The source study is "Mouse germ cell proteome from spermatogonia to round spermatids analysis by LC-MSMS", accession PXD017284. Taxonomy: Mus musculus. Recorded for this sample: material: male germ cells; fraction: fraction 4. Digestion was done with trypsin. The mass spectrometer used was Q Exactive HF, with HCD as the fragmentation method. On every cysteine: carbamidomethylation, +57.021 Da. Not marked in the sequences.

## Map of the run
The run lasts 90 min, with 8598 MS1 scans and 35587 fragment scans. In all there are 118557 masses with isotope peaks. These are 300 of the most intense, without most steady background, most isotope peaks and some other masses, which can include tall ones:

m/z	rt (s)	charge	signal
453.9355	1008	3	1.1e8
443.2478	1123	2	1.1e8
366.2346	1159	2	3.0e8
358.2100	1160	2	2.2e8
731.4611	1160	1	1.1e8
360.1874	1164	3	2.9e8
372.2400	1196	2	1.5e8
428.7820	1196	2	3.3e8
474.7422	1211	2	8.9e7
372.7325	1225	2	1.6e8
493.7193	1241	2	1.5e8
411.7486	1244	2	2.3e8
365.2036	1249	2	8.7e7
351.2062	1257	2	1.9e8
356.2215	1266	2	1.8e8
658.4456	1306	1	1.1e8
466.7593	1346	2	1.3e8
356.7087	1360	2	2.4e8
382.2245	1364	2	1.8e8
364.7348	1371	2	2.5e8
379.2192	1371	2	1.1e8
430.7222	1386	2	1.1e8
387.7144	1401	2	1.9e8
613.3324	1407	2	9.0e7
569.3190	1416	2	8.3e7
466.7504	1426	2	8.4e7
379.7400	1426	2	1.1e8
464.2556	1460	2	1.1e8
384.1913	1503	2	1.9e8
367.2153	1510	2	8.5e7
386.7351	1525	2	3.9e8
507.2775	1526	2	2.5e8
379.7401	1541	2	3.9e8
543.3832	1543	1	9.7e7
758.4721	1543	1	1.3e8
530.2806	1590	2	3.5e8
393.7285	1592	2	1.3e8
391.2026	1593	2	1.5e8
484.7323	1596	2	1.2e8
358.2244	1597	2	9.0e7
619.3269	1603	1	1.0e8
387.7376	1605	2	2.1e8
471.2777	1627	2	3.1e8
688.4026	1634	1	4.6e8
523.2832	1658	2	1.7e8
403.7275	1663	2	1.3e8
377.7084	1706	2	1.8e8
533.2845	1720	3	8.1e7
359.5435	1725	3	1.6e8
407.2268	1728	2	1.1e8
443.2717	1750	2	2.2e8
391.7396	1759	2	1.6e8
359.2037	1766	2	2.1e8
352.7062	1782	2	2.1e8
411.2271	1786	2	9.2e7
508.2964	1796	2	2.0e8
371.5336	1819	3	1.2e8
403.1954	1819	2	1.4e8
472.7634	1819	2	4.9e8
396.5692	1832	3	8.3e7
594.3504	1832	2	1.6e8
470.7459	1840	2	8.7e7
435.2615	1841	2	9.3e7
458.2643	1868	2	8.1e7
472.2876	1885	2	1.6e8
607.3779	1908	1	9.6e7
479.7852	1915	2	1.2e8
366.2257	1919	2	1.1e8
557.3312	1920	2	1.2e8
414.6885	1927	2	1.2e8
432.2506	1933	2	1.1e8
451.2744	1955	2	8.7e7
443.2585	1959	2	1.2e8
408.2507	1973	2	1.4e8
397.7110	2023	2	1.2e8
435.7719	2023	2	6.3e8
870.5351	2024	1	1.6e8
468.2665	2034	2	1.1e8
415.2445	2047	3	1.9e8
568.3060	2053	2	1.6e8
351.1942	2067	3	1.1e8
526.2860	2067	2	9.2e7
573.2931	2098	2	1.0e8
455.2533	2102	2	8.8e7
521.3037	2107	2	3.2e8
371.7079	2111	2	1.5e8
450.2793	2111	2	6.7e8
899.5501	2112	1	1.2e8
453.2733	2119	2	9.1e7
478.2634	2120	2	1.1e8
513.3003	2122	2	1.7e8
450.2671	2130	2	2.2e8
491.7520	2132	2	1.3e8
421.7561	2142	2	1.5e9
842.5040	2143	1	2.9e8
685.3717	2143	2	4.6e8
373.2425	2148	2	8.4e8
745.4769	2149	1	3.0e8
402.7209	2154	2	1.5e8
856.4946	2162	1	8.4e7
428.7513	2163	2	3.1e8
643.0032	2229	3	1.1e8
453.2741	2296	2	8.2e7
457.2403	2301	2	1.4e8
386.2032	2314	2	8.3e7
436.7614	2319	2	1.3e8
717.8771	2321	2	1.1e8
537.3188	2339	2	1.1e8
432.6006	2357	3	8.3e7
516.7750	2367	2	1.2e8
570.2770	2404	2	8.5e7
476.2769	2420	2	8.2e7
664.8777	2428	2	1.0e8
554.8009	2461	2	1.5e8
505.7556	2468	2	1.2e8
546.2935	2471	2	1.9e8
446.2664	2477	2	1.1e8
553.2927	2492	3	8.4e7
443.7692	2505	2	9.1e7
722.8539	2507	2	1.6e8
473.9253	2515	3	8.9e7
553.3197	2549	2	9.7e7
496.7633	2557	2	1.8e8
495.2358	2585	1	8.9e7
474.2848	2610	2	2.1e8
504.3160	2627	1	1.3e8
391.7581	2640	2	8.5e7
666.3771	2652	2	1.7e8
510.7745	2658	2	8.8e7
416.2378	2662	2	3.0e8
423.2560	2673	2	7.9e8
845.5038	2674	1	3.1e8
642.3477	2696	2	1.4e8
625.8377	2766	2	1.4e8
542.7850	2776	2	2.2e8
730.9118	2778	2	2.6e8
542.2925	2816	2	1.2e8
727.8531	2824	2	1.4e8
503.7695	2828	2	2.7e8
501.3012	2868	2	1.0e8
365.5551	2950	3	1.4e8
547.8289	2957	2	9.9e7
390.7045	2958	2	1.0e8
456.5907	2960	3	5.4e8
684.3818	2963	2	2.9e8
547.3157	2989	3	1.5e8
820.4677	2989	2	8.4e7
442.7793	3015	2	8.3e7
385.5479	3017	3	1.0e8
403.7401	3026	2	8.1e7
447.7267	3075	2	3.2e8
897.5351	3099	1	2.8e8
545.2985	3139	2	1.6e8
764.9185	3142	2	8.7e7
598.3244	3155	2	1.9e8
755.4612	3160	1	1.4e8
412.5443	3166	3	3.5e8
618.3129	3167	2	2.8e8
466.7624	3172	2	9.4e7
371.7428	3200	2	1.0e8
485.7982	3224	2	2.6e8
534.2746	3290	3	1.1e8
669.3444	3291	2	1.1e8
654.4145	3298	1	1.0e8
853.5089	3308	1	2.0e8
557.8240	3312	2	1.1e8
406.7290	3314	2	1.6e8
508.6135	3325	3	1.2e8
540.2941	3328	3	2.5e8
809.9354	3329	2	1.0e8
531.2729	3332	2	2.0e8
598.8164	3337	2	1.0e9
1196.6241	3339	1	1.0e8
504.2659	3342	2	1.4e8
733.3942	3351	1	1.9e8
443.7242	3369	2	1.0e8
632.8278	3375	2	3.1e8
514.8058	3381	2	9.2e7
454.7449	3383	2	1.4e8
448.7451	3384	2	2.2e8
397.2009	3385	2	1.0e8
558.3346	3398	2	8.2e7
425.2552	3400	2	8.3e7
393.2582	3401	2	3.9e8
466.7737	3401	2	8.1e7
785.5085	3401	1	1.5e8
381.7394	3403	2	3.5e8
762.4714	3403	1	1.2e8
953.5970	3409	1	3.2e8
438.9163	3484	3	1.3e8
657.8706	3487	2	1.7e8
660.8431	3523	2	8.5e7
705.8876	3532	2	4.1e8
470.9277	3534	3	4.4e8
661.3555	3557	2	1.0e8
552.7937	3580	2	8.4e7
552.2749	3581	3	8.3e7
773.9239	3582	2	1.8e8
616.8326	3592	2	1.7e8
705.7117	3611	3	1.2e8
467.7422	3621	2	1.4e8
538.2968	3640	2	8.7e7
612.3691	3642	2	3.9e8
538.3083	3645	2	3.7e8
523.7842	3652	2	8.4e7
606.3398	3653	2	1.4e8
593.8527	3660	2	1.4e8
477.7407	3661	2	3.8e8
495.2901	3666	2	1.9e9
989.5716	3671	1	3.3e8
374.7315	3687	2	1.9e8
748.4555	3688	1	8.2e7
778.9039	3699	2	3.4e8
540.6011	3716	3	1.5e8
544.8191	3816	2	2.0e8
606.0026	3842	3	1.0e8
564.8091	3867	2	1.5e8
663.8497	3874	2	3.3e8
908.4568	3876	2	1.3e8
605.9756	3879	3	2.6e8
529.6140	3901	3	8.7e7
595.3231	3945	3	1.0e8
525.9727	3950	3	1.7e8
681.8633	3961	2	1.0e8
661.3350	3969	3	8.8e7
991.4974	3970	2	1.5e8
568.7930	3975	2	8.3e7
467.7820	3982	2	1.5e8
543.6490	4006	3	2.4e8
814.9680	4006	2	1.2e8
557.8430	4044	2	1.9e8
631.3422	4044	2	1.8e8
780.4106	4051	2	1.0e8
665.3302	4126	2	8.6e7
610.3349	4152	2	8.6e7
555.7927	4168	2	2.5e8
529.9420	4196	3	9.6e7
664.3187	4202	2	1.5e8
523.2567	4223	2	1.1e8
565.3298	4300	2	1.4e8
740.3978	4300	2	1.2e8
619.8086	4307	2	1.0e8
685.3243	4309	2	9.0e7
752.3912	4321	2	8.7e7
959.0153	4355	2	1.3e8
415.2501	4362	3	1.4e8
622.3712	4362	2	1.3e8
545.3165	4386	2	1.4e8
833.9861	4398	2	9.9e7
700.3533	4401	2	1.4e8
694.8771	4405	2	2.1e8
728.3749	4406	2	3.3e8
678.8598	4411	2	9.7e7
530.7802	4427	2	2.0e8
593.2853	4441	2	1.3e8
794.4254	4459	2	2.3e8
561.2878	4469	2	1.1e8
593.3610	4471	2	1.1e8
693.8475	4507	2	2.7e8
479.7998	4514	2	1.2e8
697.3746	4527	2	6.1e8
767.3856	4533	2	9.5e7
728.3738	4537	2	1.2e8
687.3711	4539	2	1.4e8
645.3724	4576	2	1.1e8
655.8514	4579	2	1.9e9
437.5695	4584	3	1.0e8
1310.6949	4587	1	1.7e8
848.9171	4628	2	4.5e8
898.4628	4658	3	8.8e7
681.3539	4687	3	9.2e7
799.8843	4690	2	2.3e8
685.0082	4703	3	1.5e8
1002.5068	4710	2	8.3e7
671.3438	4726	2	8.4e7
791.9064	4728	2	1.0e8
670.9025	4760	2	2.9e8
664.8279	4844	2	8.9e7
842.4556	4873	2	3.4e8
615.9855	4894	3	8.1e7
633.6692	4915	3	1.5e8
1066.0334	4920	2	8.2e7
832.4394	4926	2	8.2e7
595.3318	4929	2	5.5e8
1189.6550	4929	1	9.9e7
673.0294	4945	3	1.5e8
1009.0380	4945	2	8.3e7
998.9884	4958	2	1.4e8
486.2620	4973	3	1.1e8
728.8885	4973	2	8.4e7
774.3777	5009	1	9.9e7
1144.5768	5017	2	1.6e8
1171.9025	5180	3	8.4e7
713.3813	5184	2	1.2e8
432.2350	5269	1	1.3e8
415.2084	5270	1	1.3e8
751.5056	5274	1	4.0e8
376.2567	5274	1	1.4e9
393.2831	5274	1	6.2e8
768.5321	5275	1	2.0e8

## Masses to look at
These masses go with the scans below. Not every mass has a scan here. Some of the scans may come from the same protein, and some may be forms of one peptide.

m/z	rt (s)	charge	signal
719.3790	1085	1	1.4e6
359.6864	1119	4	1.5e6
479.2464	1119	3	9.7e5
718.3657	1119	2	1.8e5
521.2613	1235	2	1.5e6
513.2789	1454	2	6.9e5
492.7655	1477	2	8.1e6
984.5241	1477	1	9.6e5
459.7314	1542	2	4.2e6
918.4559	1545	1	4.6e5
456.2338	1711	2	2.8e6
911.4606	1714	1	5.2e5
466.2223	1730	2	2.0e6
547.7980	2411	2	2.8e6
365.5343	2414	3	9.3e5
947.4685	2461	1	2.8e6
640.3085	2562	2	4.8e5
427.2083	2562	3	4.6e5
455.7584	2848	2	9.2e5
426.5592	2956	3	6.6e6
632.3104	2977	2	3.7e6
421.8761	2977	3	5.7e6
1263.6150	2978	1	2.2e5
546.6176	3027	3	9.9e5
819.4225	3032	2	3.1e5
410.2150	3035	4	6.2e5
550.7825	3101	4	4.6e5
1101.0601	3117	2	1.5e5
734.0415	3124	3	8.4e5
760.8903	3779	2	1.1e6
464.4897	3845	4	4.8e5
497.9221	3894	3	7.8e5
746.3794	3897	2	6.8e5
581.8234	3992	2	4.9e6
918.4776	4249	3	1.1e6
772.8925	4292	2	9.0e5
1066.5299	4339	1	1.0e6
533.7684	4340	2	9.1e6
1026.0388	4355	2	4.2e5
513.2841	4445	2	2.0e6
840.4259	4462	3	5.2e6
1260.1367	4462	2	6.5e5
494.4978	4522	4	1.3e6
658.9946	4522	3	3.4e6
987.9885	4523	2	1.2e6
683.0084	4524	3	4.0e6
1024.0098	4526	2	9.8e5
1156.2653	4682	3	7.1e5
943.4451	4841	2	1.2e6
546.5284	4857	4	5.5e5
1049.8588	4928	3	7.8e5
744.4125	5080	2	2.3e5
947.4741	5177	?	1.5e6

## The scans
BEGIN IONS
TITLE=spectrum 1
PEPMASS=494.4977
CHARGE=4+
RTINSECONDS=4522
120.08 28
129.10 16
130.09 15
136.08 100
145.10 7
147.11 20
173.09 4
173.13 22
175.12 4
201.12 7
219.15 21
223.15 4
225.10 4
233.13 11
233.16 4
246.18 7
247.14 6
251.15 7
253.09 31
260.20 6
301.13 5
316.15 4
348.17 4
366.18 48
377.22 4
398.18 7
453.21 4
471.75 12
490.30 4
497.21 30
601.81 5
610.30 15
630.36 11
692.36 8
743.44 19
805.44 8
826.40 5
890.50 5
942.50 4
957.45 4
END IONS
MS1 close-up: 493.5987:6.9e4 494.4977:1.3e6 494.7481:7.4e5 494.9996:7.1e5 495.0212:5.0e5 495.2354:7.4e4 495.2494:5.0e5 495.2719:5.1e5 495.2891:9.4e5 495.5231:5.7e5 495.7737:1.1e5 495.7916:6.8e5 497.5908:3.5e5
Assigned peaks: y1 (147.11) | y2 (246.18) | y3 (377.22) | y4 (490.30) | y6 (692.36) | y7 (805.44) | y8 (942.50) | y8++ (471.75) | y10++ (601.81) | b2 (253.09) | b3 (366.18) | b4 (497.21) | b5 (610.30) | y1-H2O (129.10) | y1-NH3 (130.09) | b3-H2O (348.17) | a2 (225.10) | int. LS-CO (173.13) | int. LS (201.12) | int. HL-CO (223.15) | int. HL (251.15) | int. YH (301.13) | int. LSD (316.15) | int. PYH (398.18) | int. HLSD (453.21) | imm. Y (136.08)
Potential peptides:
- DHLMLYPYHLSDIMVK (high)

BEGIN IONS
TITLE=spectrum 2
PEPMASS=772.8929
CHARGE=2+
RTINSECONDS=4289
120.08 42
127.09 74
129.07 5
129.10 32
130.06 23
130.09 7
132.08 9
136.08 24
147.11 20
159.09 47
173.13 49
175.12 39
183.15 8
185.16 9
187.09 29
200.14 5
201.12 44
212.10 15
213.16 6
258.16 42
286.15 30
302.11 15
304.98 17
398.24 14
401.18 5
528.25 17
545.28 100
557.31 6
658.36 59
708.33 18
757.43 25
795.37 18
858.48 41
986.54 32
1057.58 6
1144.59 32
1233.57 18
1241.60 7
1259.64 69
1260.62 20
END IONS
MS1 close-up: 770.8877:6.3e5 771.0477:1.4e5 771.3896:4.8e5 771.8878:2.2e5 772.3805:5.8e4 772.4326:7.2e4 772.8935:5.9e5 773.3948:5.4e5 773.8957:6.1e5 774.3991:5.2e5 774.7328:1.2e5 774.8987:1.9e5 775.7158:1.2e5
Assigned peaks: y1 (175.12) | y4 (545.28) | y5 (658.36) | y6 (757.43) | y7 (858.48) | y8 (986.54) | y10 (1144.59) | y11 (1259.64) | b2 (286.15) | b3 (401.18) | y4-NH3 (528.25) | y11-H2O (1241.60) | a2 (258.16) | int. TV-CO (173.13) | int. VL-CO (185.16) | int. TV (201.12) | int. VL (213.16) | int. WD (302.11) | imm. W (159.09)
Potential peptides:
- VWDGTQTVLPSWR (high)

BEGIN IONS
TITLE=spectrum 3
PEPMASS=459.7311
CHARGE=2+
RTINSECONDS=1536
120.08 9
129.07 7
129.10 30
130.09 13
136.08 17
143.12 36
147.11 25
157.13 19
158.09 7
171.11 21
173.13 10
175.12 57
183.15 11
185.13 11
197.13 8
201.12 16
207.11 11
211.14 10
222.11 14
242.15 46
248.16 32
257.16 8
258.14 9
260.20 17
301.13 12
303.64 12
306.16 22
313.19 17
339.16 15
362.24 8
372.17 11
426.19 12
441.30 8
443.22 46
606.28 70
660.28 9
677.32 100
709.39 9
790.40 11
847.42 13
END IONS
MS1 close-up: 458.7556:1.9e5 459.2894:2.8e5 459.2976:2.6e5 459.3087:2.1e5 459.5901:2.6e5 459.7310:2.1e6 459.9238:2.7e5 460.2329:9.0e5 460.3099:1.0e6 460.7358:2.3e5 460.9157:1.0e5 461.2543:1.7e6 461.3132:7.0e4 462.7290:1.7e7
Assigned peaks: y1 (175.12) | y2 (306.16) | y3 (443.22) | y4 (606.28) | y4++ (303.64) | y5 (677.32) | y5++ (339.16) | y6 (790.40) | y7 (847.42) | b2 (129.07) | b3 (242.15) | y1-NH3 (158.09) | y3-NH3 (426.19) | y5-NH3 (660.28) | int. GL-CO (143.12) | int. LA-CO (157.13) | int. GL (171.11) | int. LA (185.13) | int. YH (301.13) | int. AYH (372.17) | imm. Y (136.08)
Potential peptides:
- AGLAYHMR (high)

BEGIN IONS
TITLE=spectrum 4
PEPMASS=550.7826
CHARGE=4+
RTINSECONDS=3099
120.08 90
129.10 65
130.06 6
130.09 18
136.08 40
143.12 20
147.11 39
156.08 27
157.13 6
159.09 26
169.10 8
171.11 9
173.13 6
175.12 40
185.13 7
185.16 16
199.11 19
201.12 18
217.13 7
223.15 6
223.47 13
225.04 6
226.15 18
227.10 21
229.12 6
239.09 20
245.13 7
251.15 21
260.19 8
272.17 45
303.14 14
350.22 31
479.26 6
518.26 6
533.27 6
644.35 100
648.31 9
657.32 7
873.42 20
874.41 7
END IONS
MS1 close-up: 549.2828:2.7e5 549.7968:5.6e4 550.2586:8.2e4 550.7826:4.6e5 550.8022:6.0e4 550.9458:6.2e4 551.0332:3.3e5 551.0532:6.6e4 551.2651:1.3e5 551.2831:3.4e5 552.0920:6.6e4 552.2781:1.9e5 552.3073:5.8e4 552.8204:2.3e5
Assigned peaks: y1 (175.12) | y2 (272.17) | y5 (644.35) | b2 (226.15) | b4 (518.26) | b3-H2O++ (169.10) | b11-NH3++ (648.31) | int. PE-CO (199.11) | int. MI-CO (217.13) | int. PE (227.10) | int. MI (245.13) | imm. F (120.08) | imm. Y (136.08)
Potential peptides:
- KPEYPKPDTQQMIPFQPR (fairly high)

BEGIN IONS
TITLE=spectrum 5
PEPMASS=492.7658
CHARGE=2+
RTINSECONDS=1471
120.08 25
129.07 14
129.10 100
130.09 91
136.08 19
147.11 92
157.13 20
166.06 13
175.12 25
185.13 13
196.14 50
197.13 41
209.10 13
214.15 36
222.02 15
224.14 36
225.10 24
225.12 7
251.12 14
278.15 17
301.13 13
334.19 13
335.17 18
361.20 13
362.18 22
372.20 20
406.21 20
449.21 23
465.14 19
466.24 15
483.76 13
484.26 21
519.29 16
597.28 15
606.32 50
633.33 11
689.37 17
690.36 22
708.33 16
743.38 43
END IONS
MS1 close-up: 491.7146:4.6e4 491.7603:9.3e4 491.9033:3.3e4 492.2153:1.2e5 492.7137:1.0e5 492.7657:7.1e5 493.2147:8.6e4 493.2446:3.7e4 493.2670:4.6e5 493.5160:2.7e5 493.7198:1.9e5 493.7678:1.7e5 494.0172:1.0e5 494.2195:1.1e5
Assigned peaks: y1 (147.11) | y2 (278.15) | y3 (335.17) | y4 (406.21) | y5 (519.29) | y6 (606.32) | y7 (743.38) | y7++ (372.20) | b4 (466.24) | y1-H2O (129.10) | y1-NH3 (130.09) | b2-H2O (224.14) | b2-NH3 (225.12) | b3-H2O (361.20) | b3-NH3 (362.18) | b4-NH3 (449.21) | b6-NH3 (633.33) | b7-H2O (689.37) | b7-NH3 (690.36) | a2 (214.15) | precursor-H2O++ (483.76) | precursor-NH3++ (484.26) | int. AG (129.07) | int. LA-CO (157.13) | int. LA (185.13) | int. HS (225.10)
Potential peptides:
- QLHSLAGMK (high)

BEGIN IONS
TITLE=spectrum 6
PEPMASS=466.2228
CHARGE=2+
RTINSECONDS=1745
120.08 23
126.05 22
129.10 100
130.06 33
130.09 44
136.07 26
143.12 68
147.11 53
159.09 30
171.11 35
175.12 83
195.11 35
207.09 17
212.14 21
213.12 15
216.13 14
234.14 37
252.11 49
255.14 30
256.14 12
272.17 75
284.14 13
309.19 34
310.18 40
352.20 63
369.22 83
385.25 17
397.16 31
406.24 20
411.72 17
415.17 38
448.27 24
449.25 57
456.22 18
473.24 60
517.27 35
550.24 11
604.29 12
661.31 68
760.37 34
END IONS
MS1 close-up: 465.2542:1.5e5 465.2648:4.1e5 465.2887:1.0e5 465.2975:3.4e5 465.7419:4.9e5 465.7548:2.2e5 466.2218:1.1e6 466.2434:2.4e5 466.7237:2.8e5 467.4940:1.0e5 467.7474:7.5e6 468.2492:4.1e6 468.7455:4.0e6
Assigned peaks: y1 (147.11) | y2 (234.14) | y4 (517.27) | b2 (252.11) | b3 (415.17) | y1-H2O (129.10) | y1-NH3 (130.09) | y2-H2O (216.13) | b3-H2O (397.16) | imm. Y (136.07) | imm. W (159.09)
Potential peptides:
- HNYPWSK (high)

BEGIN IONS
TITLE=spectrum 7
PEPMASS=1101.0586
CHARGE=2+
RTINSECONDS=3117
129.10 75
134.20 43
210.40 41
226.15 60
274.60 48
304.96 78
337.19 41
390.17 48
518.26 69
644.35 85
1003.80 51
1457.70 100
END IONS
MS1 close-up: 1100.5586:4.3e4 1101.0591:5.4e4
Assigned peaks: y5 (644.35) | y12 (1457.70) | b2 (226.15) | b4 (518.26) | b3-H2O (337.19) | int. PEY (390.17)
Potential peptides:
- KPEYPKPDTQQMIPFQPR selected as M+1 (low)

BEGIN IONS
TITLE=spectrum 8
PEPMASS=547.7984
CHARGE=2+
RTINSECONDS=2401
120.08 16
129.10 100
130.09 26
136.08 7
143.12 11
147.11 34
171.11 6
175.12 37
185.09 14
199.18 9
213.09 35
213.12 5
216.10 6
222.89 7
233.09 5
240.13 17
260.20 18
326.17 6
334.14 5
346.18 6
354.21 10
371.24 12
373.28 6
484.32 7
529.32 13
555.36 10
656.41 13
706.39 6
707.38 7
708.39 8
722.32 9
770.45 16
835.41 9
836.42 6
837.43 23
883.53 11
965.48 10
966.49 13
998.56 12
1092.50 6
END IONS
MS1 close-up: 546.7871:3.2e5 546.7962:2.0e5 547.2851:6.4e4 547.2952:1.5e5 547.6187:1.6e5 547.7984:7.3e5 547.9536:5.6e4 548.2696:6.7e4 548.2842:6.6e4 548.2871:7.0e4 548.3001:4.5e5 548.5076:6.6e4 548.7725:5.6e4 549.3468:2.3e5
Assigned peaks: y1 (147.11) | y2 (260.20) | y3 (373.28) | y8 (966.49) | b6 (722.32) | b7 (835.41) | y1-H2O (129.10) | y1-NH3 (130.09) | b2-H2O (240.13) | int. TMT (334.14) | int. TMI (346.18)
Potential peptides:
- KETMTMILK (high)

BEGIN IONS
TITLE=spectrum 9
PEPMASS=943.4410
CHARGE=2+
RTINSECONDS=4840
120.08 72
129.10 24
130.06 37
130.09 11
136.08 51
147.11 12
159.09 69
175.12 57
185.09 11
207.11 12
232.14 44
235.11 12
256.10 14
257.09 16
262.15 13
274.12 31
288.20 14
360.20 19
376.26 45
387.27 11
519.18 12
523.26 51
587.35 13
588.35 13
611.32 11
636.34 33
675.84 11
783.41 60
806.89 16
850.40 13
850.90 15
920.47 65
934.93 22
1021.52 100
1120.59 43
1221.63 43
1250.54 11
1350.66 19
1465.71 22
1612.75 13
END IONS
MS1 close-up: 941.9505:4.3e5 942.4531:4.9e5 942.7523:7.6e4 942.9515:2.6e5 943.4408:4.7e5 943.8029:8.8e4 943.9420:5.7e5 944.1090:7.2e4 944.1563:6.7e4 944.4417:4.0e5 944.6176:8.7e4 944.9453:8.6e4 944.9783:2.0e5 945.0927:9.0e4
Assigned peaks: y1 (175.12) | y2 (232.14) | y3 (360.20) | y4 (523.26) | y5 (636.34) | y6 (783.41) | y7 (920.47) | y8 (1021.52) | y9 (1120.59) | y10 (1221.63) | y10++ (611.32) | y11 (1350.66) | y11++ (675.84) | y12 (1465.71) | y13++ (806.89) | y14++ (850.40) | b2 (274.12) | b10 (1250.54) | b2-H2O (256.10) | precursor-NH3++ (934.93) | int. SF-CO (207.11) | int. SF (235.11) | imm. F (120.08) | imm. Y (136.08) | imm. W (159.09) | y14++ iso1 (850.90)
Potential peptides:
- WSFDETVTHFIYQGR (high)

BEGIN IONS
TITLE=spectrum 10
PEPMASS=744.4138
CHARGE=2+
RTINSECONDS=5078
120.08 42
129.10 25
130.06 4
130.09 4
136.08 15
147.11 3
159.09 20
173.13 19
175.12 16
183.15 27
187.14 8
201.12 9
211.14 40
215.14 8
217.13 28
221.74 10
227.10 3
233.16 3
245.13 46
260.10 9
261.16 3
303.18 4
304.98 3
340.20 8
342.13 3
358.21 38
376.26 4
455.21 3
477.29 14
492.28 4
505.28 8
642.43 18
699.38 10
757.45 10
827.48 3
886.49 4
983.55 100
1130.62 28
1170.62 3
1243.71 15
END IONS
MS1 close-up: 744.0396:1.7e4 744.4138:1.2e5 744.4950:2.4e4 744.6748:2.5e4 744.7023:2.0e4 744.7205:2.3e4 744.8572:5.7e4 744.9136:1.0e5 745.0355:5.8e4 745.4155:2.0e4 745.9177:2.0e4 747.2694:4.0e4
Assigned peaks: y1 (175.12) | y2 (303.18) | y5 (642.43) | y6 (757.45) | y7 (886.49) | y8 (983.55) | y8++ (492.28) | y9 (1130.62) | y10 (1243.71) | b2 (245.13) | b3 (358.21) | b4 (505.28) | b3-H2O (340.20) | a2 (217.13) | a4 (477.29) | int. PL-CO (183.15) | int. PL (211.14) | int. PE (227.10) | int. LF-CO (233.16) | int. LF (261.16) | int. PED (342.13) | int. PEDI (455.21) | imm. F (120.08)
Potential peptides:
- FPLFPEDILLQR (high)

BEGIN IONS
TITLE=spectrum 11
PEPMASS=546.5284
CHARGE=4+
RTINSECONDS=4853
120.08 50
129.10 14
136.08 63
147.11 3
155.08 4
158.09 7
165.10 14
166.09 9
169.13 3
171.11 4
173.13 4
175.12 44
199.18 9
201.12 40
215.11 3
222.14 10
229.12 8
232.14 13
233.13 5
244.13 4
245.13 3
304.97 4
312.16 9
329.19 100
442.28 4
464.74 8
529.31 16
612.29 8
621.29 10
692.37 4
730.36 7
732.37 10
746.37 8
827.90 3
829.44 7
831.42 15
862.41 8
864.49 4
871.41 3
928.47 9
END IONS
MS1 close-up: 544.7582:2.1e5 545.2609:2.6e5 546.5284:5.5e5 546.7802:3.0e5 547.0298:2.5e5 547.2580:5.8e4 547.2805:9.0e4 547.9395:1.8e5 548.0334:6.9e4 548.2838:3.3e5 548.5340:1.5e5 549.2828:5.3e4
Assigned peaks: y1 (175.12) | y2 (232.14) | y3 (329.19) | y3++ (165.10) | y4 (442.28) | y5 (529.31) | y6 (692.37) | y11++ (621.29) | b2 (229.12) | b7 (829.44) | b13++ (746.37) | b14++ (827.90) | b15++ (871.41) | y1-NH3 (158.09) | y2-NH3 (215.11) | y3-NH3 (312.16) | y11-H2O++ (612.29) | b15-H2O++ (862.41) | a2 (201.12) | int. PG (155.08) | int. DK (244.13) | int. PF (245.13) | imm. F (120.08) | imm. Y (136.08)
Potential peptides:
- DLDKPFLLPVESVYSIPGR with a calcium ion in place of two protons (+37.947 Da) (unlocalised) (fairly high)

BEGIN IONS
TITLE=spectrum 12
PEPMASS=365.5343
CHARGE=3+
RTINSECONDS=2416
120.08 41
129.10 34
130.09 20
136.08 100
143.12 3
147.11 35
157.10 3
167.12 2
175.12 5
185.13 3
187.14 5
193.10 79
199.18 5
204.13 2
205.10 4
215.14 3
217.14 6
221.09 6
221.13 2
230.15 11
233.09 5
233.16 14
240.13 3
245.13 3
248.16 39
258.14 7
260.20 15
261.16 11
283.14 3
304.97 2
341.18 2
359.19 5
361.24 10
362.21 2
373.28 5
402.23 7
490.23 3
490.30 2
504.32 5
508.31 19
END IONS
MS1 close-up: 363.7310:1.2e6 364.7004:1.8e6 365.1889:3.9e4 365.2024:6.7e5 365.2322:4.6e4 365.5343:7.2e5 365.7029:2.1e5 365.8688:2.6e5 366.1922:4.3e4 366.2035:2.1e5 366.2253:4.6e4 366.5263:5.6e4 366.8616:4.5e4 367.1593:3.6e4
Same neutral mass as scan 8, at another charge and at about the same time. Recurring here: that scan's y1, y2 and y3.
Assigned peaks: y1 (147.11) | y2 (260.20) | y3 (373.28) | y3++ (187.14) | y4 (504.32) | b2 (258.14) | b3 (359.19) | b4 (490.23) | y1-H2O (129.10) | y1-NH3 (130.09) | b2-H2O (240.13) | b3-H2O (341.18) | a2 (230.15)
Potential peptides:
- KETMTMILK (high)

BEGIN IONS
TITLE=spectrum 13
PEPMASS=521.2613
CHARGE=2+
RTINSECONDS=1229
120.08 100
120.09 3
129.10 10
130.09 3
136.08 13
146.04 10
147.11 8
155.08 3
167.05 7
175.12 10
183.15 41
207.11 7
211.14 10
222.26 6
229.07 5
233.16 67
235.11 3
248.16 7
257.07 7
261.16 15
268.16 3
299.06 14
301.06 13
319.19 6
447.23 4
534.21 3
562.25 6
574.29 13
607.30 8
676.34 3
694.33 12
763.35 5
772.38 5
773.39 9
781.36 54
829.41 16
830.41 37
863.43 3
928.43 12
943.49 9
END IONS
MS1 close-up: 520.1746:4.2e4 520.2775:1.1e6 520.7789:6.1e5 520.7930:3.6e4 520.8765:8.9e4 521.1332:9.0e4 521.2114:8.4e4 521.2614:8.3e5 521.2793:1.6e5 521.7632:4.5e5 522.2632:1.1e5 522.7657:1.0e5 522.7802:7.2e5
Assigned peaks: y1 (147.11) | y2 (248.16) | y3 (319.19) | y6 (607.30) | y7 (694.33) | y8 (781.36) | y9 (928.43) | b2 (261.16) | y1-H2O (129.10) | y1-NH3 (130.09) | y8-H2O (763.35) | a2 (233.16) | int. FS-CO (207.11) | int. FS (235.11) | imm. F (120.08)
Potential peptides:
- LFSSSSNATK (high)

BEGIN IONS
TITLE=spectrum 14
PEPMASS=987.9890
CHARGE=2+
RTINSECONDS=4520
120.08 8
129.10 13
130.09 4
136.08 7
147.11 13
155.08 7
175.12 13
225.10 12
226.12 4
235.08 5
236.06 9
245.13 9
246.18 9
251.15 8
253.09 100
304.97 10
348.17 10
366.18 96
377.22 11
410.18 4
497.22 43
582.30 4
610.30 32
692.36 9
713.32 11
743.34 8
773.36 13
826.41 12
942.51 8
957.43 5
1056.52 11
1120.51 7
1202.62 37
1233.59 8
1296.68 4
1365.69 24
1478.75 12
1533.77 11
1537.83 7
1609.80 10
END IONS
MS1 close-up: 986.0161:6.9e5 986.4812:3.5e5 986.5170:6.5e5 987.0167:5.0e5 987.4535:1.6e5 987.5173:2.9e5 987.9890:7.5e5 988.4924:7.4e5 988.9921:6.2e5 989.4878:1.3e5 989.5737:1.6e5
Same neutral mass as scan 1, at another charge and at about the same time. Recurring here: scan 1's b3, b4, b5, y1, y2, y3, y6 and y8.
Assigned peaks: y1 (147.11) | y2 (246.18) | y3 (377.22) | y6 (692.36) | y8 (942.51) | y10 (1202.62) | y11 (1365.69) | y13 (1609.80) | b2 (253.09) | b3 (366.18) | b4 (497.22) | b5 (610.30) | b6 (773.36) | b12++ (743.34) | y1-H2O (129.10) | y1-NH3 (130.09) | b2-H2O (235.08) | b3-H2O (348.17) | a2 (225.10) | a5 (582.30) | int. LM (245.13) | int. HL (251.15) | int. PYHLSD (713.32) | imm. Y (136.08)
Potential peptides:
- DHLMLYPYHLSDIMVK (high)

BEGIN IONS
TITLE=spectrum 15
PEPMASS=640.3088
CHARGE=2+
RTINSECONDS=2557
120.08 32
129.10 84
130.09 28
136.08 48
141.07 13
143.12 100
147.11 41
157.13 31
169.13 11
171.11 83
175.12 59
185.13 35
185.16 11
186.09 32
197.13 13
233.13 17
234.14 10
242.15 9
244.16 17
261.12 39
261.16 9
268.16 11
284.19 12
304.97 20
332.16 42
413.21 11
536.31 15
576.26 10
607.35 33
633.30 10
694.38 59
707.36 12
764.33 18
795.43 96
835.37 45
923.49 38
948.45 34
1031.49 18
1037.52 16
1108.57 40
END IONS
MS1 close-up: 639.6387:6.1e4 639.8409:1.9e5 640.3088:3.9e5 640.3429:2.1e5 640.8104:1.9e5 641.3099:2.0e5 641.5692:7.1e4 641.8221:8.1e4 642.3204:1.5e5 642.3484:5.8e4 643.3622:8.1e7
Assigned peaks: y1 (147.11) | y3 (413.21) | y5 (633.30) | y6 (764.33) | y7 (835.37) | y8 (948.45) | b2 (185.13) | b3 (332.16) | y1-H2O (129.10) | y1-NH3 (130.09) | y9-CH4SO (1031.49) | b3-CH4SO (268.16) | a2 (157.13) | imm. Y (136.08)
Potential peptides:
- ALM[Oxidation]LAMGYHEK (high)

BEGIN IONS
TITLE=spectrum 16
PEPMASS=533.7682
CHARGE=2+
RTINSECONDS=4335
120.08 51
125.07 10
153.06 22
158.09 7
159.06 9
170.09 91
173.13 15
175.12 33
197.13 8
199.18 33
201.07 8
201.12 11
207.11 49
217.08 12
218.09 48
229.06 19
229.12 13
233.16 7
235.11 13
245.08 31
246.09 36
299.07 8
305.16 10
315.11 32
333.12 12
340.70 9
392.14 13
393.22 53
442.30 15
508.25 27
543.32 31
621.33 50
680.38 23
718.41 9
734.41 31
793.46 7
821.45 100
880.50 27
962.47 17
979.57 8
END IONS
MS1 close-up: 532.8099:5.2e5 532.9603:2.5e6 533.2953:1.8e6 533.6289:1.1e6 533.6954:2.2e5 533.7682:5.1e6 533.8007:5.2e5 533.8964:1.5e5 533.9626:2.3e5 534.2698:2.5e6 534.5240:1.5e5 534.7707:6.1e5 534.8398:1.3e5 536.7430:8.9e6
Assigned peaks: y1 (175.12) | y3 (393.22) | y4 (508.25) | y5 (621.33) | y6 (734.41) | y7 (821.45) | b2 (246.09) | b3 (333.12) | y1-NH3 (158.09) | y2-NH3 (305.16) | b2-NH3 (229.06) | b3-H2O (315.11) | a2 (218.09) | int. SI-CO (173.13) | int. SI (201.12) | int. ID (229.12) | imm. F (120.08)
Potential peptides:
- NMSIIDAFR (high)

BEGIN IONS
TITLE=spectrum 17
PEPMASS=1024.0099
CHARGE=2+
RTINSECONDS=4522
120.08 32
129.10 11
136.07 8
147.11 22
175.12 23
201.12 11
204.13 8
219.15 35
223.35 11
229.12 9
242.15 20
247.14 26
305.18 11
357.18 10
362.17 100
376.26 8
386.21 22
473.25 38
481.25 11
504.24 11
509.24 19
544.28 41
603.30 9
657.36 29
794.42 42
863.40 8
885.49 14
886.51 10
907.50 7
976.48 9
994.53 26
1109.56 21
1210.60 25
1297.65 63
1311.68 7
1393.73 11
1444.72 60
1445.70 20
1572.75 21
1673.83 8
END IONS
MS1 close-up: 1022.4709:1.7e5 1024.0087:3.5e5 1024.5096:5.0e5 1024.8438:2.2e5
Assigned peaks: y1 (175.12) | y3 (386.21) | y4 (473.25) | y5 (544.28) | y6 (657.36) | y7 (794.42) | y8 (907.50) | y9 (994.53) | y10 (1109.56) | y11 (1210.60) | y12 (1297.65) | y13 (1444.72) | y14 (1572.75) | b2 (247.14) | b3 (362.17) | b5 (603.30) | a2 (219.15) | int. SI (201.12) | int. DL (229.12) | int. LQ (242.15) | int. DLQ (357.18) | int. FDLQ (504.24) | imm. F (120.08)
Potential peptides:
- VFDLQFSTDSIHLASPNR (high)

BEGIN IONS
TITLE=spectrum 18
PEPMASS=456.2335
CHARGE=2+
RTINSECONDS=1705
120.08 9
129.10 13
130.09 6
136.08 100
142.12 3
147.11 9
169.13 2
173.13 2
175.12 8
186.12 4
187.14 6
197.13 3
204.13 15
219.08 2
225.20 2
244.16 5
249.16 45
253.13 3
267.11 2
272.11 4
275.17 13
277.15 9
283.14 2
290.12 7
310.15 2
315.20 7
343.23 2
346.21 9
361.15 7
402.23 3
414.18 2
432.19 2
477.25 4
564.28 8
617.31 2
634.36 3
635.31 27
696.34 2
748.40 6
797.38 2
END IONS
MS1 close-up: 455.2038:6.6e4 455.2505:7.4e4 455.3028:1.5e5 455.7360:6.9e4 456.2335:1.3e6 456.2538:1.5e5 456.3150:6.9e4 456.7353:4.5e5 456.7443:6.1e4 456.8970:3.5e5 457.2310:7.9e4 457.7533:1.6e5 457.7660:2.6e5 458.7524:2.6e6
Assigned peaks: y1 (147.11) | y2 (204.13) | y3 (275.17) | y4 (346.21) | y5 (477.25) | y6 (564.28) | y7 (635.31) | y8 (748.40) | b2 (277.15) | y1-H2O (129.10) | y1-NH3 (130.09) | y2-H2O (186.12) | y7-H2O (617.31) | a2 (249.16) | int. SM (219.08) | int. ASM-H2O (272.11) | int. ASM (290.12) | int. ASMA (361.15) | imm. Y (136.08)
Potential peptides:
- YLASMAAGK (high)

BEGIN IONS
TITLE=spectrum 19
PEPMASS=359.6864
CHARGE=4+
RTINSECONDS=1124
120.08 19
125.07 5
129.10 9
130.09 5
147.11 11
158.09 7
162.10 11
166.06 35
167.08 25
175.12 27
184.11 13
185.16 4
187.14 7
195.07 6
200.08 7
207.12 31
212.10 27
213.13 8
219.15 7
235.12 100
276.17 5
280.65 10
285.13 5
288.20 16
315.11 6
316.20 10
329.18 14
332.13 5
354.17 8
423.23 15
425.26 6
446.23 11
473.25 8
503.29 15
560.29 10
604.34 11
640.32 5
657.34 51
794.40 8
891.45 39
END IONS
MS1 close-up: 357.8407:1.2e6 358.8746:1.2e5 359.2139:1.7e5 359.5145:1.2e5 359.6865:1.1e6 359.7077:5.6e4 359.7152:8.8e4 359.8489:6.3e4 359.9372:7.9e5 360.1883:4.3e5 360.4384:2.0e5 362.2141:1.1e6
Assigned peaks: y1 (175.12) | y2 (276.17) | y3 (423.23) | y4 (560.29) | y4++ (280.65) | y5 (657.34) | y5++ (329.18) | y6 (794.40) | y7 (891.45) | y7++ (446.23) | y1-NH3 (158.09) | y5-NH3 (640.32) | imm. F (120.08)
Potential peptides:
- VPNPHPHPHFTR (high)

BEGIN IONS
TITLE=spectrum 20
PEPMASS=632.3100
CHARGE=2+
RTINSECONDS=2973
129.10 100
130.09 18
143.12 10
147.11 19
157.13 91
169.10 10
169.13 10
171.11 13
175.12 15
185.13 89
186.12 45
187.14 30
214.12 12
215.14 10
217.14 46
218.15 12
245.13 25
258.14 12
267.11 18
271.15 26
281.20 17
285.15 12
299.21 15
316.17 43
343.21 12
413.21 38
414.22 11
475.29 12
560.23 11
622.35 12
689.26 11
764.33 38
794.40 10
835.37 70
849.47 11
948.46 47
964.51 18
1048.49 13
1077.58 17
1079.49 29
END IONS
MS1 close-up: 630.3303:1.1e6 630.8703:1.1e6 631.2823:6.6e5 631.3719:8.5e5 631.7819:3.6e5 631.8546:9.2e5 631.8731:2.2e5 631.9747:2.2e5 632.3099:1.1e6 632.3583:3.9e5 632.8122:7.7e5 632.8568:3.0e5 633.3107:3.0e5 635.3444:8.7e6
Relative to scan 15, the neutral mass is about 16.00 Da lighter. Shared peaks include scan 15's b2, y1, y3, y6, y7 and y8. Moved by the same mass: scan 15's b3 to 316.17.
Assigned peaks: y1 (147.11) | y3 (413.21) | y6 (764.33) | y7 (835.37) | y8 (948.46) | y9 (1079.49) | b2 (185.13) | b3 (316.17) | y1-H2O (129.10) | y1-NH3 (130.09) | y2-H2O (258.14) | a2 (157.13) | int. LM-CO (217.14) | int. LM (245.13) | int. HE (267.11)
Potential peptides:
- ALMLAMGYHEK (high)

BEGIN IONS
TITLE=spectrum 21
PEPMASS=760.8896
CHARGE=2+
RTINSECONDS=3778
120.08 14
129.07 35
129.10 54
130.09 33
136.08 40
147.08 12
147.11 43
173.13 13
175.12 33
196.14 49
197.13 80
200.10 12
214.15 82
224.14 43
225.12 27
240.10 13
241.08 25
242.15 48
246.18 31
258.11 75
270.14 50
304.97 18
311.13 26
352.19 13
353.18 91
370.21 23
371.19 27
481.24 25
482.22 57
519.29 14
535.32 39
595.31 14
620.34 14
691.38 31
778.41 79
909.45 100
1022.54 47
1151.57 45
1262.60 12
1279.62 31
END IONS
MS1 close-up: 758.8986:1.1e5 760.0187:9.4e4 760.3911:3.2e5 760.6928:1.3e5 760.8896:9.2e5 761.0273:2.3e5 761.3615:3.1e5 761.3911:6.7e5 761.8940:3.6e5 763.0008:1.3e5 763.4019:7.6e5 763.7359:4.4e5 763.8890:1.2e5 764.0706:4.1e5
Assigned peaks: y1 (147.11) | y2 (246.18) | y4 (519.29) | y5 (620.34) | y6 (691.38) | y7 (778.41) | y8 (909.45) | y9 (1022.54) | y10 (1151.57) | y11 (1279.62) | b2 (242.15) | b3 (370.21) | y1-H2O (129.10) | y1-NH3 (130.09) | y11-NH3 (1262.60) | b2-H2O (224.14) | b2-NH3 (225.12) | b3-H2O (352.19) | b3-NH3 (353.18) | b4-H2O (481.24) | b4-NH3 (482.22) | b5-NH3 (595.31) | a2 (214.15) | int. QE-H2O (240.10) | int. QE (258.11) | int. LQE (371.19)
Potential peptides:
- QLQEIMSATCIVK (high)

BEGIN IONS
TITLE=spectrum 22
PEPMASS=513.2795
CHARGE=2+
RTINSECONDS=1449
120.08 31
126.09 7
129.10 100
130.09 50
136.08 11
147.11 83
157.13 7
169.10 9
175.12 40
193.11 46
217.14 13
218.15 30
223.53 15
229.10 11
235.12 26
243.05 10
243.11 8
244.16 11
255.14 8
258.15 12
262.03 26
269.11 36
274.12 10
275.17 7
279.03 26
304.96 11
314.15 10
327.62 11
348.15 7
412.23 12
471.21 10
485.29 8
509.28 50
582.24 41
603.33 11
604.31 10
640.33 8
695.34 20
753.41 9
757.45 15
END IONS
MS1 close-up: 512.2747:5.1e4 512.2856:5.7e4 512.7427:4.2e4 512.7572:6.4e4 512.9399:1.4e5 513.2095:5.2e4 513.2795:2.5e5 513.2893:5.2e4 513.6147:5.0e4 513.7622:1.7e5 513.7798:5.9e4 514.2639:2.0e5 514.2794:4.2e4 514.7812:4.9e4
Assigned peaks: y1 (147.11) | y2 (218.15) | y7 (757.45) | b2 (269.11) | b5 (582.24) | y1-H2O (129.10) | y1-NH3 (130.09)
Potential peptides:
- HMANQLLAK (high)

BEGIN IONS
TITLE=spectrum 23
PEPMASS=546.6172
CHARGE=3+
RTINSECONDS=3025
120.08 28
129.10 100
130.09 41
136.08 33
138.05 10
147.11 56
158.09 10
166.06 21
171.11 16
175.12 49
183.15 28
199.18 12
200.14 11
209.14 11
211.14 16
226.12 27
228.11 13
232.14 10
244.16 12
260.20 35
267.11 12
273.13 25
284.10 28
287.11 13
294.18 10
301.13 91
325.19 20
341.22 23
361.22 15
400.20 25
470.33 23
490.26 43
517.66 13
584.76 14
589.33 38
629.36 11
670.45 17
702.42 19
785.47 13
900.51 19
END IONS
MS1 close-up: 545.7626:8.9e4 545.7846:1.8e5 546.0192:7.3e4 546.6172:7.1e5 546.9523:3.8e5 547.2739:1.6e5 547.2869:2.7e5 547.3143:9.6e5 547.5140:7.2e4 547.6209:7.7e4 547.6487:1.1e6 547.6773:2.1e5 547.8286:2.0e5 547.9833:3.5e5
Assigned peaks: y1 (147.11) | y2 (260.20) | y4 (470.33) | y6 (670.45) | y7 (785.47) | b2 (301.13) | b3 (400.20) | b10++ (584.76) | y1-H2O (129.10) | y1-NH3 (130.09) | a2 (273.13) | imm. Y (136.08)
Potential peptides:
- YHVMANHN[Deamidated]SLPILK (fairly high)

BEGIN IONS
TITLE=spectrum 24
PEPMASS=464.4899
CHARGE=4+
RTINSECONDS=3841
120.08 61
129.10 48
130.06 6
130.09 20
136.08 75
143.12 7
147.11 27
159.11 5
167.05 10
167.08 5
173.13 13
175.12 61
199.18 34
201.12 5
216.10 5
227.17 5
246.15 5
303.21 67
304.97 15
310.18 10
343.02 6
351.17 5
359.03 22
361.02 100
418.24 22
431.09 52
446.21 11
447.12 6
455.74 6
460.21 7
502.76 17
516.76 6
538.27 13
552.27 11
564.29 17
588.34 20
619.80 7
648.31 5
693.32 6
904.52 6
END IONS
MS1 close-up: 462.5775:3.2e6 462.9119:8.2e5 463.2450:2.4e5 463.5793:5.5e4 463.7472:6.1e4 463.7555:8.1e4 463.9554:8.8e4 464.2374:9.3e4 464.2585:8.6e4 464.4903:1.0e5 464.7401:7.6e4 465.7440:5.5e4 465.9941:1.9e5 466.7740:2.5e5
Assigned peaks: nothing assigned
Potential peptides: unassigned

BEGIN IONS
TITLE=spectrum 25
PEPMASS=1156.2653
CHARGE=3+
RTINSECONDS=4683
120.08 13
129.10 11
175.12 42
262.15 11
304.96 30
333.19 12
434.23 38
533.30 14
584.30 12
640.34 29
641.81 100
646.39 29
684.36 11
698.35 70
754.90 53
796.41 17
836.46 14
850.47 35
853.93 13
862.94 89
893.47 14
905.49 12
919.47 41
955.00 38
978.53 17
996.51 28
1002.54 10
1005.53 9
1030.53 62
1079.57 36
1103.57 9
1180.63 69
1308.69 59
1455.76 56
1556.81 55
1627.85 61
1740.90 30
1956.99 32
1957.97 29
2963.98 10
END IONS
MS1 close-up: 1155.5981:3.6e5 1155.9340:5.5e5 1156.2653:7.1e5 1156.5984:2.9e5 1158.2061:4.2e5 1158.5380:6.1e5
Assigned peaks: y1 (175.12) | y2 (262.15) | y3 (333.19) | y4 (434.23) | y5 (533.30) | y6 (646.39) | y8 (850.47) | y9 (978.53) | y10 (1079.57) | y11 (1180.63) | y12 (1308.69) | y13 (1455.76) | y14 (1556.81) | y15 (1627.85) | y16 (1740.90) | y18 (1956.99) | y31+++ (1103.57) | b6 (640.34) | b8 (836.46) | b9 (893.47) | b10 (1030.53) | b11++ (584.30) | b12++ (641.81) | b13++ (698.35) | b14++ (754.90) | b16++ (862.94) | b17++ (919.47) | b18++ (955.00) | b19++ (1005.53) | b15-H2O++ (796.41) | b16-H2O++ (853.93) | b19-H2O++ (996.51) | a10 (1002.54) | imm. F (120.08)
Potential peptides:
- RGPESLPVGHHDIITDIATFQTTQGFIVTASR selected as M+2 (high)

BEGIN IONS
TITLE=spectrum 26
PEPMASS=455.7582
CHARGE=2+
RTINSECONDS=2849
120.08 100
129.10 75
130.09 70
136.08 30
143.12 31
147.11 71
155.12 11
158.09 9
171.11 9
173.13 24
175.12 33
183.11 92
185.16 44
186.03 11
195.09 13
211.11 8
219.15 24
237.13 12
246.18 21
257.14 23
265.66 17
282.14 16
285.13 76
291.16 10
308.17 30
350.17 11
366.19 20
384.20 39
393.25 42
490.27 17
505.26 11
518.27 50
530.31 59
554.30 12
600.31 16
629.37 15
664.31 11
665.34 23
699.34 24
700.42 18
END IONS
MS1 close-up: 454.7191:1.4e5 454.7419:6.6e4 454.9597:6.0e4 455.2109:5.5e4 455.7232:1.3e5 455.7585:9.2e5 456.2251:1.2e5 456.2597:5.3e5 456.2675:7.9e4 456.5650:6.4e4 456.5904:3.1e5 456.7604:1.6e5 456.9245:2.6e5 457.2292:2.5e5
Assigned peaks: y1 (147.11) | y2 (246.18) | y3 (393.25) | y4 (530.31) | y4++ (265.66) | y5 (629.37) | y6 (700.42) | b2 (211.11) | b3 (282.14) | b5 (518.27) | b6 (665.34) | y1-H2O (129.10) | y1-NH3 (130.09) | a2 (183.11) | a5 (490.27) | int. VA-CO (143.12) | int. VA (171.11) | int. VH (237.13) | int. HF-CO (257.14) | int. HF (285.13) | int. AVH (308.17) | int. VHF (384.20) | imm. F (120.08)
Potential peptides:
- [Gln->pyro-Glu]-QVAVHFVK (high)

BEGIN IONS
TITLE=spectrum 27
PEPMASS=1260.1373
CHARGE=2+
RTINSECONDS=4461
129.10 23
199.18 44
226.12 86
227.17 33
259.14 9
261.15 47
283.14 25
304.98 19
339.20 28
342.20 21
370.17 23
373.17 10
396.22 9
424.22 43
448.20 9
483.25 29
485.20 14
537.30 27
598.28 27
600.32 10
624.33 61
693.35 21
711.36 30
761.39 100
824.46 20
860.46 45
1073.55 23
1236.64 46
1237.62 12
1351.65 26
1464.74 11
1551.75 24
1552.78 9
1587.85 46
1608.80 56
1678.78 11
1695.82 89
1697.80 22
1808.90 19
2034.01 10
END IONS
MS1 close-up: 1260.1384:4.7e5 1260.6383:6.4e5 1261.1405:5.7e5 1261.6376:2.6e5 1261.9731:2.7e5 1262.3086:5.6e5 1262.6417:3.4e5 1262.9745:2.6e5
Assigned peaks: y2 (261.15) | y3 (424.22) | y4 (537.30) | y5 (624.33) | y6 (761.39) | y7 (860.46) | y10 (1236.64) | y11 (1351.65) | y12 (1464.74) | y14 (1608.80) | y15 (1695.82) | y16 (1808.90) | y18 (2034.01) | b2 (227.17) | b3 (342.20) | b7 (711.36) | b8 (824.46) | y1-H2O (129.10) | y15-NH3 (1678.78) | b7-H2O (693.35) | a2 (199.18) | int. PQ (226.12) | int. GPQ (283.14) | int. PQL (339.20) | int. SGPQ (370.17) | int. IDSG (373.17) | int. GPQL (396.22) | int. PQLSG (483.25)
Potential peptides:
- IIDSGPQLSGSLDYNVVHSLYNK (high)

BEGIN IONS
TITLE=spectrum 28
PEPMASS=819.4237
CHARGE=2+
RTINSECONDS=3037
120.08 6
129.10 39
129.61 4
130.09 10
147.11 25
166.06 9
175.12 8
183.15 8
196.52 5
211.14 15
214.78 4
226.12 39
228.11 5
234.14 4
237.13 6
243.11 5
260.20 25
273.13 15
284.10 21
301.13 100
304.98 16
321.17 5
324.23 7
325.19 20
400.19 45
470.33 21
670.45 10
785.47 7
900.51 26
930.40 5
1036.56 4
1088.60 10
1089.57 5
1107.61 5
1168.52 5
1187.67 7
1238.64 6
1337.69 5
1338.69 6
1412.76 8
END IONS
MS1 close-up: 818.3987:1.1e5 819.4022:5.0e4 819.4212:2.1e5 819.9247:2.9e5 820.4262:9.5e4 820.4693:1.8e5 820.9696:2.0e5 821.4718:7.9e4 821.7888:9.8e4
The same neutral mass as scan 23, at another charge and at about the same time. The peaks in common include scan 23's b2, b3, y1, y2, y4, y6 and y7.
Assigned peaks: y1 (147.11) | y2 (260.20) | y4 (470.33) | y6 (670.45) | y7 (785.47) | y9 (1036.56) | y10 (1107.61) | y11 (1238.64) | b2 (301.13) | b3 (400.19) | b10 (1168.52) | y1-H2O (129.10) | y1-NH3 (130.09) | a2 (273.13) | int. LP-CO (183.15) | int. LP (211.14) | int. HV (237.13)
Potential peptides:
- YHVMANHN[Deamidated]SLPILK (fairly high)

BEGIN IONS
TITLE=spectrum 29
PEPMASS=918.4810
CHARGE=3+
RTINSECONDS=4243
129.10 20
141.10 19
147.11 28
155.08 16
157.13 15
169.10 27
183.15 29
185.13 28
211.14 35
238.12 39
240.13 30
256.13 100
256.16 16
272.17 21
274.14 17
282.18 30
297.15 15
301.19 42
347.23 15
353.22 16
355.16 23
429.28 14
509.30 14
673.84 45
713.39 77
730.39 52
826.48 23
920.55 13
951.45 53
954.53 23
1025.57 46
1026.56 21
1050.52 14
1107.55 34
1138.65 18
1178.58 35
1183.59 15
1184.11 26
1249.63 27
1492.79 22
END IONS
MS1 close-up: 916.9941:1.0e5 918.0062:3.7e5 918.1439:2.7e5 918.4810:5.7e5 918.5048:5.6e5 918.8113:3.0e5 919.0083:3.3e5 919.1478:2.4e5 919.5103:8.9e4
Assigned peaks: y1 (147.11) | y3 (301.19) | y4 (429.28) | y8 (920.55) | y20++ (1183.59) | b3 (274.14) | y1-H2O (129.10) | b2-H2O (155.08) | b3-H2O (256.13)
Potential peptides:
- ATTLPTDFHYETDNLIQLHLKPGK selected as M+1 (fairly high)

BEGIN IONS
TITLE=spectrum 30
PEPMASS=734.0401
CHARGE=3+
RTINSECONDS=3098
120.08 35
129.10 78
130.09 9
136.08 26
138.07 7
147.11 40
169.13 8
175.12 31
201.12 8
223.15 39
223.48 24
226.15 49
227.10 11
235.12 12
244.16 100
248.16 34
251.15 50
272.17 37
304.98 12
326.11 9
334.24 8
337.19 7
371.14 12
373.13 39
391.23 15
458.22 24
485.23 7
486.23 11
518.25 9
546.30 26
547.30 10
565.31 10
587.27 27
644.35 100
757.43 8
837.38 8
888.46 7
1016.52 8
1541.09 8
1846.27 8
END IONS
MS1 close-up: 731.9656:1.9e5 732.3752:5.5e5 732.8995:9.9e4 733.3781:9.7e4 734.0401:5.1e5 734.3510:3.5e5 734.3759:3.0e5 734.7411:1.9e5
The same neutral mass as scan 4, in a different charge state and at about the same time. The peaks in common include scan 4's b2, b4, y1, y2 and y5.
Assigned peaks: y1 (175.12) | y2 (272.17) | y4 (547.30) | y5 (644.35) | y6 (757.43) | y7 (888.46) | y8 (1016.52) | b2 (226.15) | b4 (518.25) | b3-H2O (337.19) | imm. F (120.08) | imm. Y (136.08)
Potential peptides:
- KPEYPKPDTQQMIPFQPR (high)

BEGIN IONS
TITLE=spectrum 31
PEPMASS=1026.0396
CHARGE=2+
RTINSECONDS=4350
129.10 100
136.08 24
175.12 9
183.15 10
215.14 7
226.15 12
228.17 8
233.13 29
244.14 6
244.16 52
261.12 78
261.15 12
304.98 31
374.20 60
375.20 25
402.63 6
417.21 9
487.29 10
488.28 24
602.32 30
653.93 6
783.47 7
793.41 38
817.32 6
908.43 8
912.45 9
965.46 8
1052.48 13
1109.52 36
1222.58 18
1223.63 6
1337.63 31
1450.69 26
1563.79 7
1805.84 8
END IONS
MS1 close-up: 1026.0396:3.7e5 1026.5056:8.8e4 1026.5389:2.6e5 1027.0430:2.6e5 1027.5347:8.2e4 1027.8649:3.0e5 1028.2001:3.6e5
Assigned peaks: y2 (261.15) | y3 (375.20) | y7 (793.41) | y8 (908.43) | y9 (965.46) | y10 (1052.48) | y11 (1109.52) | y12 (1222.58) | y13 (1337.63) | y14 (1450.69) | y17++ (912.45) | b2 (228.17) | b4 (488.28) | b15 (1563.79) | y1-H2O (129.10) | int. PYI (374.20) | int. PYII (487.29) | int. PYIID (602.32) | imm. Y (136.08)
Potential peptides:
- VKPYIIDLGSGN[Deamidated]GTFLNNK (high)

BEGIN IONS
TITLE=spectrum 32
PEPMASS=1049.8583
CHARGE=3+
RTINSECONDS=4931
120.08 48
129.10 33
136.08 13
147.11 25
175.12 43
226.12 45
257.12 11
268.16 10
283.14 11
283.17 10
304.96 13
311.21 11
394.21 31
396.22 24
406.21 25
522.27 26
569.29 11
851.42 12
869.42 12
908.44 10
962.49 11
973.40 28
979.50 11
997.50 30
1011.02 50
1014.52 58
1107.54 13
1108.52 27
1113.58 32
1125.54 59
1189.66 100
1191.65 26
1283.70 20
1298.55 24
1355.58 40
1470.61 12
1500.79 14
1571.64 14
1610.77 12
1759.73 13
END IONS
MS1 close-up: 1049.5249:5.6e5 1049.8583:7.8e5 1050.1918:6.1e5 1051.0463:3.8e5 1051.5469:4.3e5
Assigned peaks: y1 (147.11) | y3 (406.21) | y9 (1014.52) | y10 (1113.58) | y12 (1283.70) | y18++ (962.49) | y19++ (1011.02) | b6 (569.29) | b9 (869.42) | b10 (997.50) | b11 (1125.54) | y1-H2O (129.10) | b9-H2O (851.42) | b10-H2O (979.50) | b11-H2O (1107.54) | b11-NH3 (1108.52) | int. PGA (226.12) | int. QPPA (394.21) | int. PPAQQ (522.27)
Potential peptides:
- TPGALENSVQQPPAQQSEGLVGALMHVMQK selected as M+2 (fairly high)

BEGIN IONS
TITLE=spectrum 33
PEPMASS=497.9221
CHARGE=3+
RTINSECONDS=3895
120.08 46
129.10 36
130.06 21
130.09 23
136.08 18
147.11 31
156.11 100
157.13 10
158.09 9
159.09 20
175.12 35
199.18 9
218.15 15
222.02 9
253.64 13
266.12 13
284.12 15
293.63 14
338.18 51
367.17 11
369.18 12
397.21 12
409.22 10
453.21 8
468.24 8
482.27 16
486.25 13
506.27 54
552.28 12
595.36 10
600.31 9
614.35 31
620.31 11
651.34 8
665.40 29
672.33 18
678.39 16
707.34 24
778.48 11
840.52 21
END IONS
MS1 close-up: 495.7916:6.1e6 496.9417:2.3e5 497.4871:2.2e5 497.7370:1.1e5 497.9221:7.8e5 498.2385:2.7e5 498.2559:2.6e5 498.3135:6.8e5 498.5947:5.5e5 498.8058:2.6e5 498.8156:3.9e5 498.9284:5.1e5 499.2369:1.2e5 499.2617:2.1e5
Assigned peaks: y1 (175.12) | y3 (409.22) | y4 (506.27) | y4++ (253.64) | y5 (620.31) | y6 (707.34) | b4 (486.25) | b5 (672.33) | y1-NH3 (158.09) | b4-H2O (468.24) | imm. F (120.08) | imm. W (159.09)
Potential peptides:
- KELDWLSNPSFR (high)
Looks chimeric with: RPDLLTM[Oxidation]VVDYR [z=3] - y2 (338.18) | y3 (453.21) | b4 (482.27) | y4 (552.28) | b5 (595.36) | y5 (651.34)

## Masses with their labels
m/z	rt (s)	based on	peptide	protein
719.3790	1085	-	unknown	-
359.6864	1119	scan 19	VPNPHPHPHFTR	Safb2
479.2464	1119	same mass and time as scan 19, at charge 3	VPNPHPHPHFTR	Safb2
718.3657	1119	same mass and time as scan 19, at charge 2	VPNPHPHPHFTR	Safb2
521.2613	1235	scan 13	LFSSSSNATK	Spag9
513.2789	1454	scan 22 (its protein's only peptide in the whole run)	HMANQLLAK	Mical2 (rests on one peptide)
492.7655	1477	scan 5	QLHSLAGMK	Znf512
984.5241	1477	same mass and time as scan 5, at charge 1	QLHSLAGMK	Znf512
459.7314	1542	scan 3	AGLAYHMR	Znf512
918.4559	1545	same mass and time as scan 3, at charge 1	AGLAYHMR	Znf512
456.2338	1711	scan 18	YLASMAAGK	Topbp1
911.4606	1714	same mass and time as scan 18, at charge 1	YLASMAAGK	Topbp1
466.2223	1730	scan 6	HNYPWSK	Fam91a1
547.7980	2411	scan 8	KETMTMILK	Rps6ka3
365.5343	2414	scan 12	KETMTMILK	Rps6ka3
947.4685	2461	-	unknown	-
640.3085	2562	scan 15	ALM[Oxidation]LAMGYHEK	Nub1
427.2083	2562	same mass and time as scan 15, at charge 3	ALM[Oxidation]LAMGYHEK	Nub1
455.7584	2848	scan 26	[Gln->pyro-Glu]-QVAVHFVK	Pot1
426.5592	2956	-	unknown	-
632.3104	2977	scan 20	ALMLAMGYHEK	Nub1
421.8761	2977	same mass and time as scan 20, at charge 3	ALMLAMGYHEK	Nub1
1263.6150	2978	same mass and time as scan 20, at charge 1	ALMLAMGYHEK	Nub1
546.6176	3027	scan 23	YHVMANHN[Deamidated]SLPILK	Znf512
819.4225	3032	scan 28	YHVMANHN[Deamidated]SLPILK	Znf512
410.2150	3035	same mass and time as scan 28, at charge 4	YHVMANHN[Deamidated]SLPILK	Znf512
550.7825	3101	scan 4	KPEYPKPDTQQMIPFQPR	Cstf3
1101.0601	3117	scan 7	KPEYPKPDTQQMIPFQPR selected as M+1 (uncertain)	Cstf3, if the peptide is right
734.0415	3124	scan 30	KPEYPKPDTQQMIPFQPR	Cstf3
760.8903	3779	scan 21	QLQEIMSATCIVK	Topbp1
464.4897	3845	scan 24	unknown	-
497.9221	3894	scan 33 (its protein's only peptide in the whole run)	KELDWLSNPSFR	Nrde2 (rests on one peptide)
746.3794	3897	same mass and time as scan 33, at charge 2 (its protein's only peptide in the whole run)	KELDWLSNPSFR	Nrde2 (rests on one peptide)
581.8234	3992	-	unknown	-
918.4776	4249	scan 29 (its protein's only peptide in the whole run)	ATTLPTDFHYETDNLIQLHLKPGK selected as M+1	Ncaph (rests on one peptide)
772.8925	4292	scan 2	VWDGTQTVLPSWR	Pot1
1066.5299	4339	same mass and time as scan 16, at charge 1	NMSIIDAFR	Mre11
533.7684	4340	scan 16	NMSIIDAFR	Mre11
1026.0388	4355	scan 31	VKPYIIDLGSGN[Deamidated]GTFLNNK	Snip1
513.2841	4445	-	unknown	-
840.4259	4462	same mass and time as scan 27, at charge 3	IIDSGPQLSGSLDYNVVHSLYNK	Fam91a1
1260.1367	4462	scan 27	IIDSGPQLSGSLDYNVVHSLYNK	Fam91a1
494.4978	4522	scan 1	DHLMLYPYHLSDIMVK	Fam91a1
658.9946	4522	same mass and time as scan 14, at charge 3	DHLMLYPYHLSDIMVK	Fam91a1
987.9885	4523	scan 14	DHLMLYPYHLSDIMVK	Fam91a1
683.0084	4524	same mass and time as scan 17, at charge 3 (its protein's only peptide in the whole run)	VFDLQFSTDSIHLASPNR	Ncaph (rests on one peptide)
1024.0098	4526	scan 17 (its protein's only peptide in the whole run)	VFDLQFSTDSIHLASPNR	Ncaph (rests on one peptide)
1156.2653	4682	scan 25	RGPESLPVGHHDIITDIATFQTTQGFIVTASR selected as M+2	Pik3r4
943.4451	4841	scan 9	WSFDETVTHFIYQGR	Topbp1
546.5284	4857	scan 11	DLDKPFLLPVESVYSIPGR with a calcium ion in place of two protons (+37.947 Da); the site is not settled	Tufm
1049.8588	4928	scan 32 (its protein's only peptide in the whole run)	TPGALENSVQQPPAQQSEGLVGALMHVMQK selected as M+2	Was (rests on one peptide)
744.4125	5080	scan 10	FPLFPEDILLQR	Klhl36
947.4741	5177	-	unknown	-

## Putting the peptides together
- Scans 1, 6, 14 and 27: 3 peptides of Protein FAM91A1 (Fam91a1, Q3UVG3). These scans cover residues 11-17, 73-88 and 196-218 of its 837 residues.
- Scans 2 and 26: 2 peptides of Protection of telomeres protein 1 (Pot1, Q91WC1). These scans cover residues 183-195 and 439-446 of its 640 residues.
- Scans 3, 5, 23 and 28: 3 peptides of Zinc finger protein 512 (Znf512, Q69Z99). These scans cover residues 208-230 and 303-310 of its 562 residues.
- Scans 9, 18 and 21: 3 peptides of DNA topoisomerase 2-binding protein 1 (Topbp1, Q6ZQF0). These scans cover residues 938-952, 1076-1088 and 1314-1322 of its 1515 residues.
- Scans 17 and 29: 2 peptides of Condensin complex subunit 2 (Ncaph, Q8C156). These scans cover residues 69-86 and 498-521 of its 731 residues.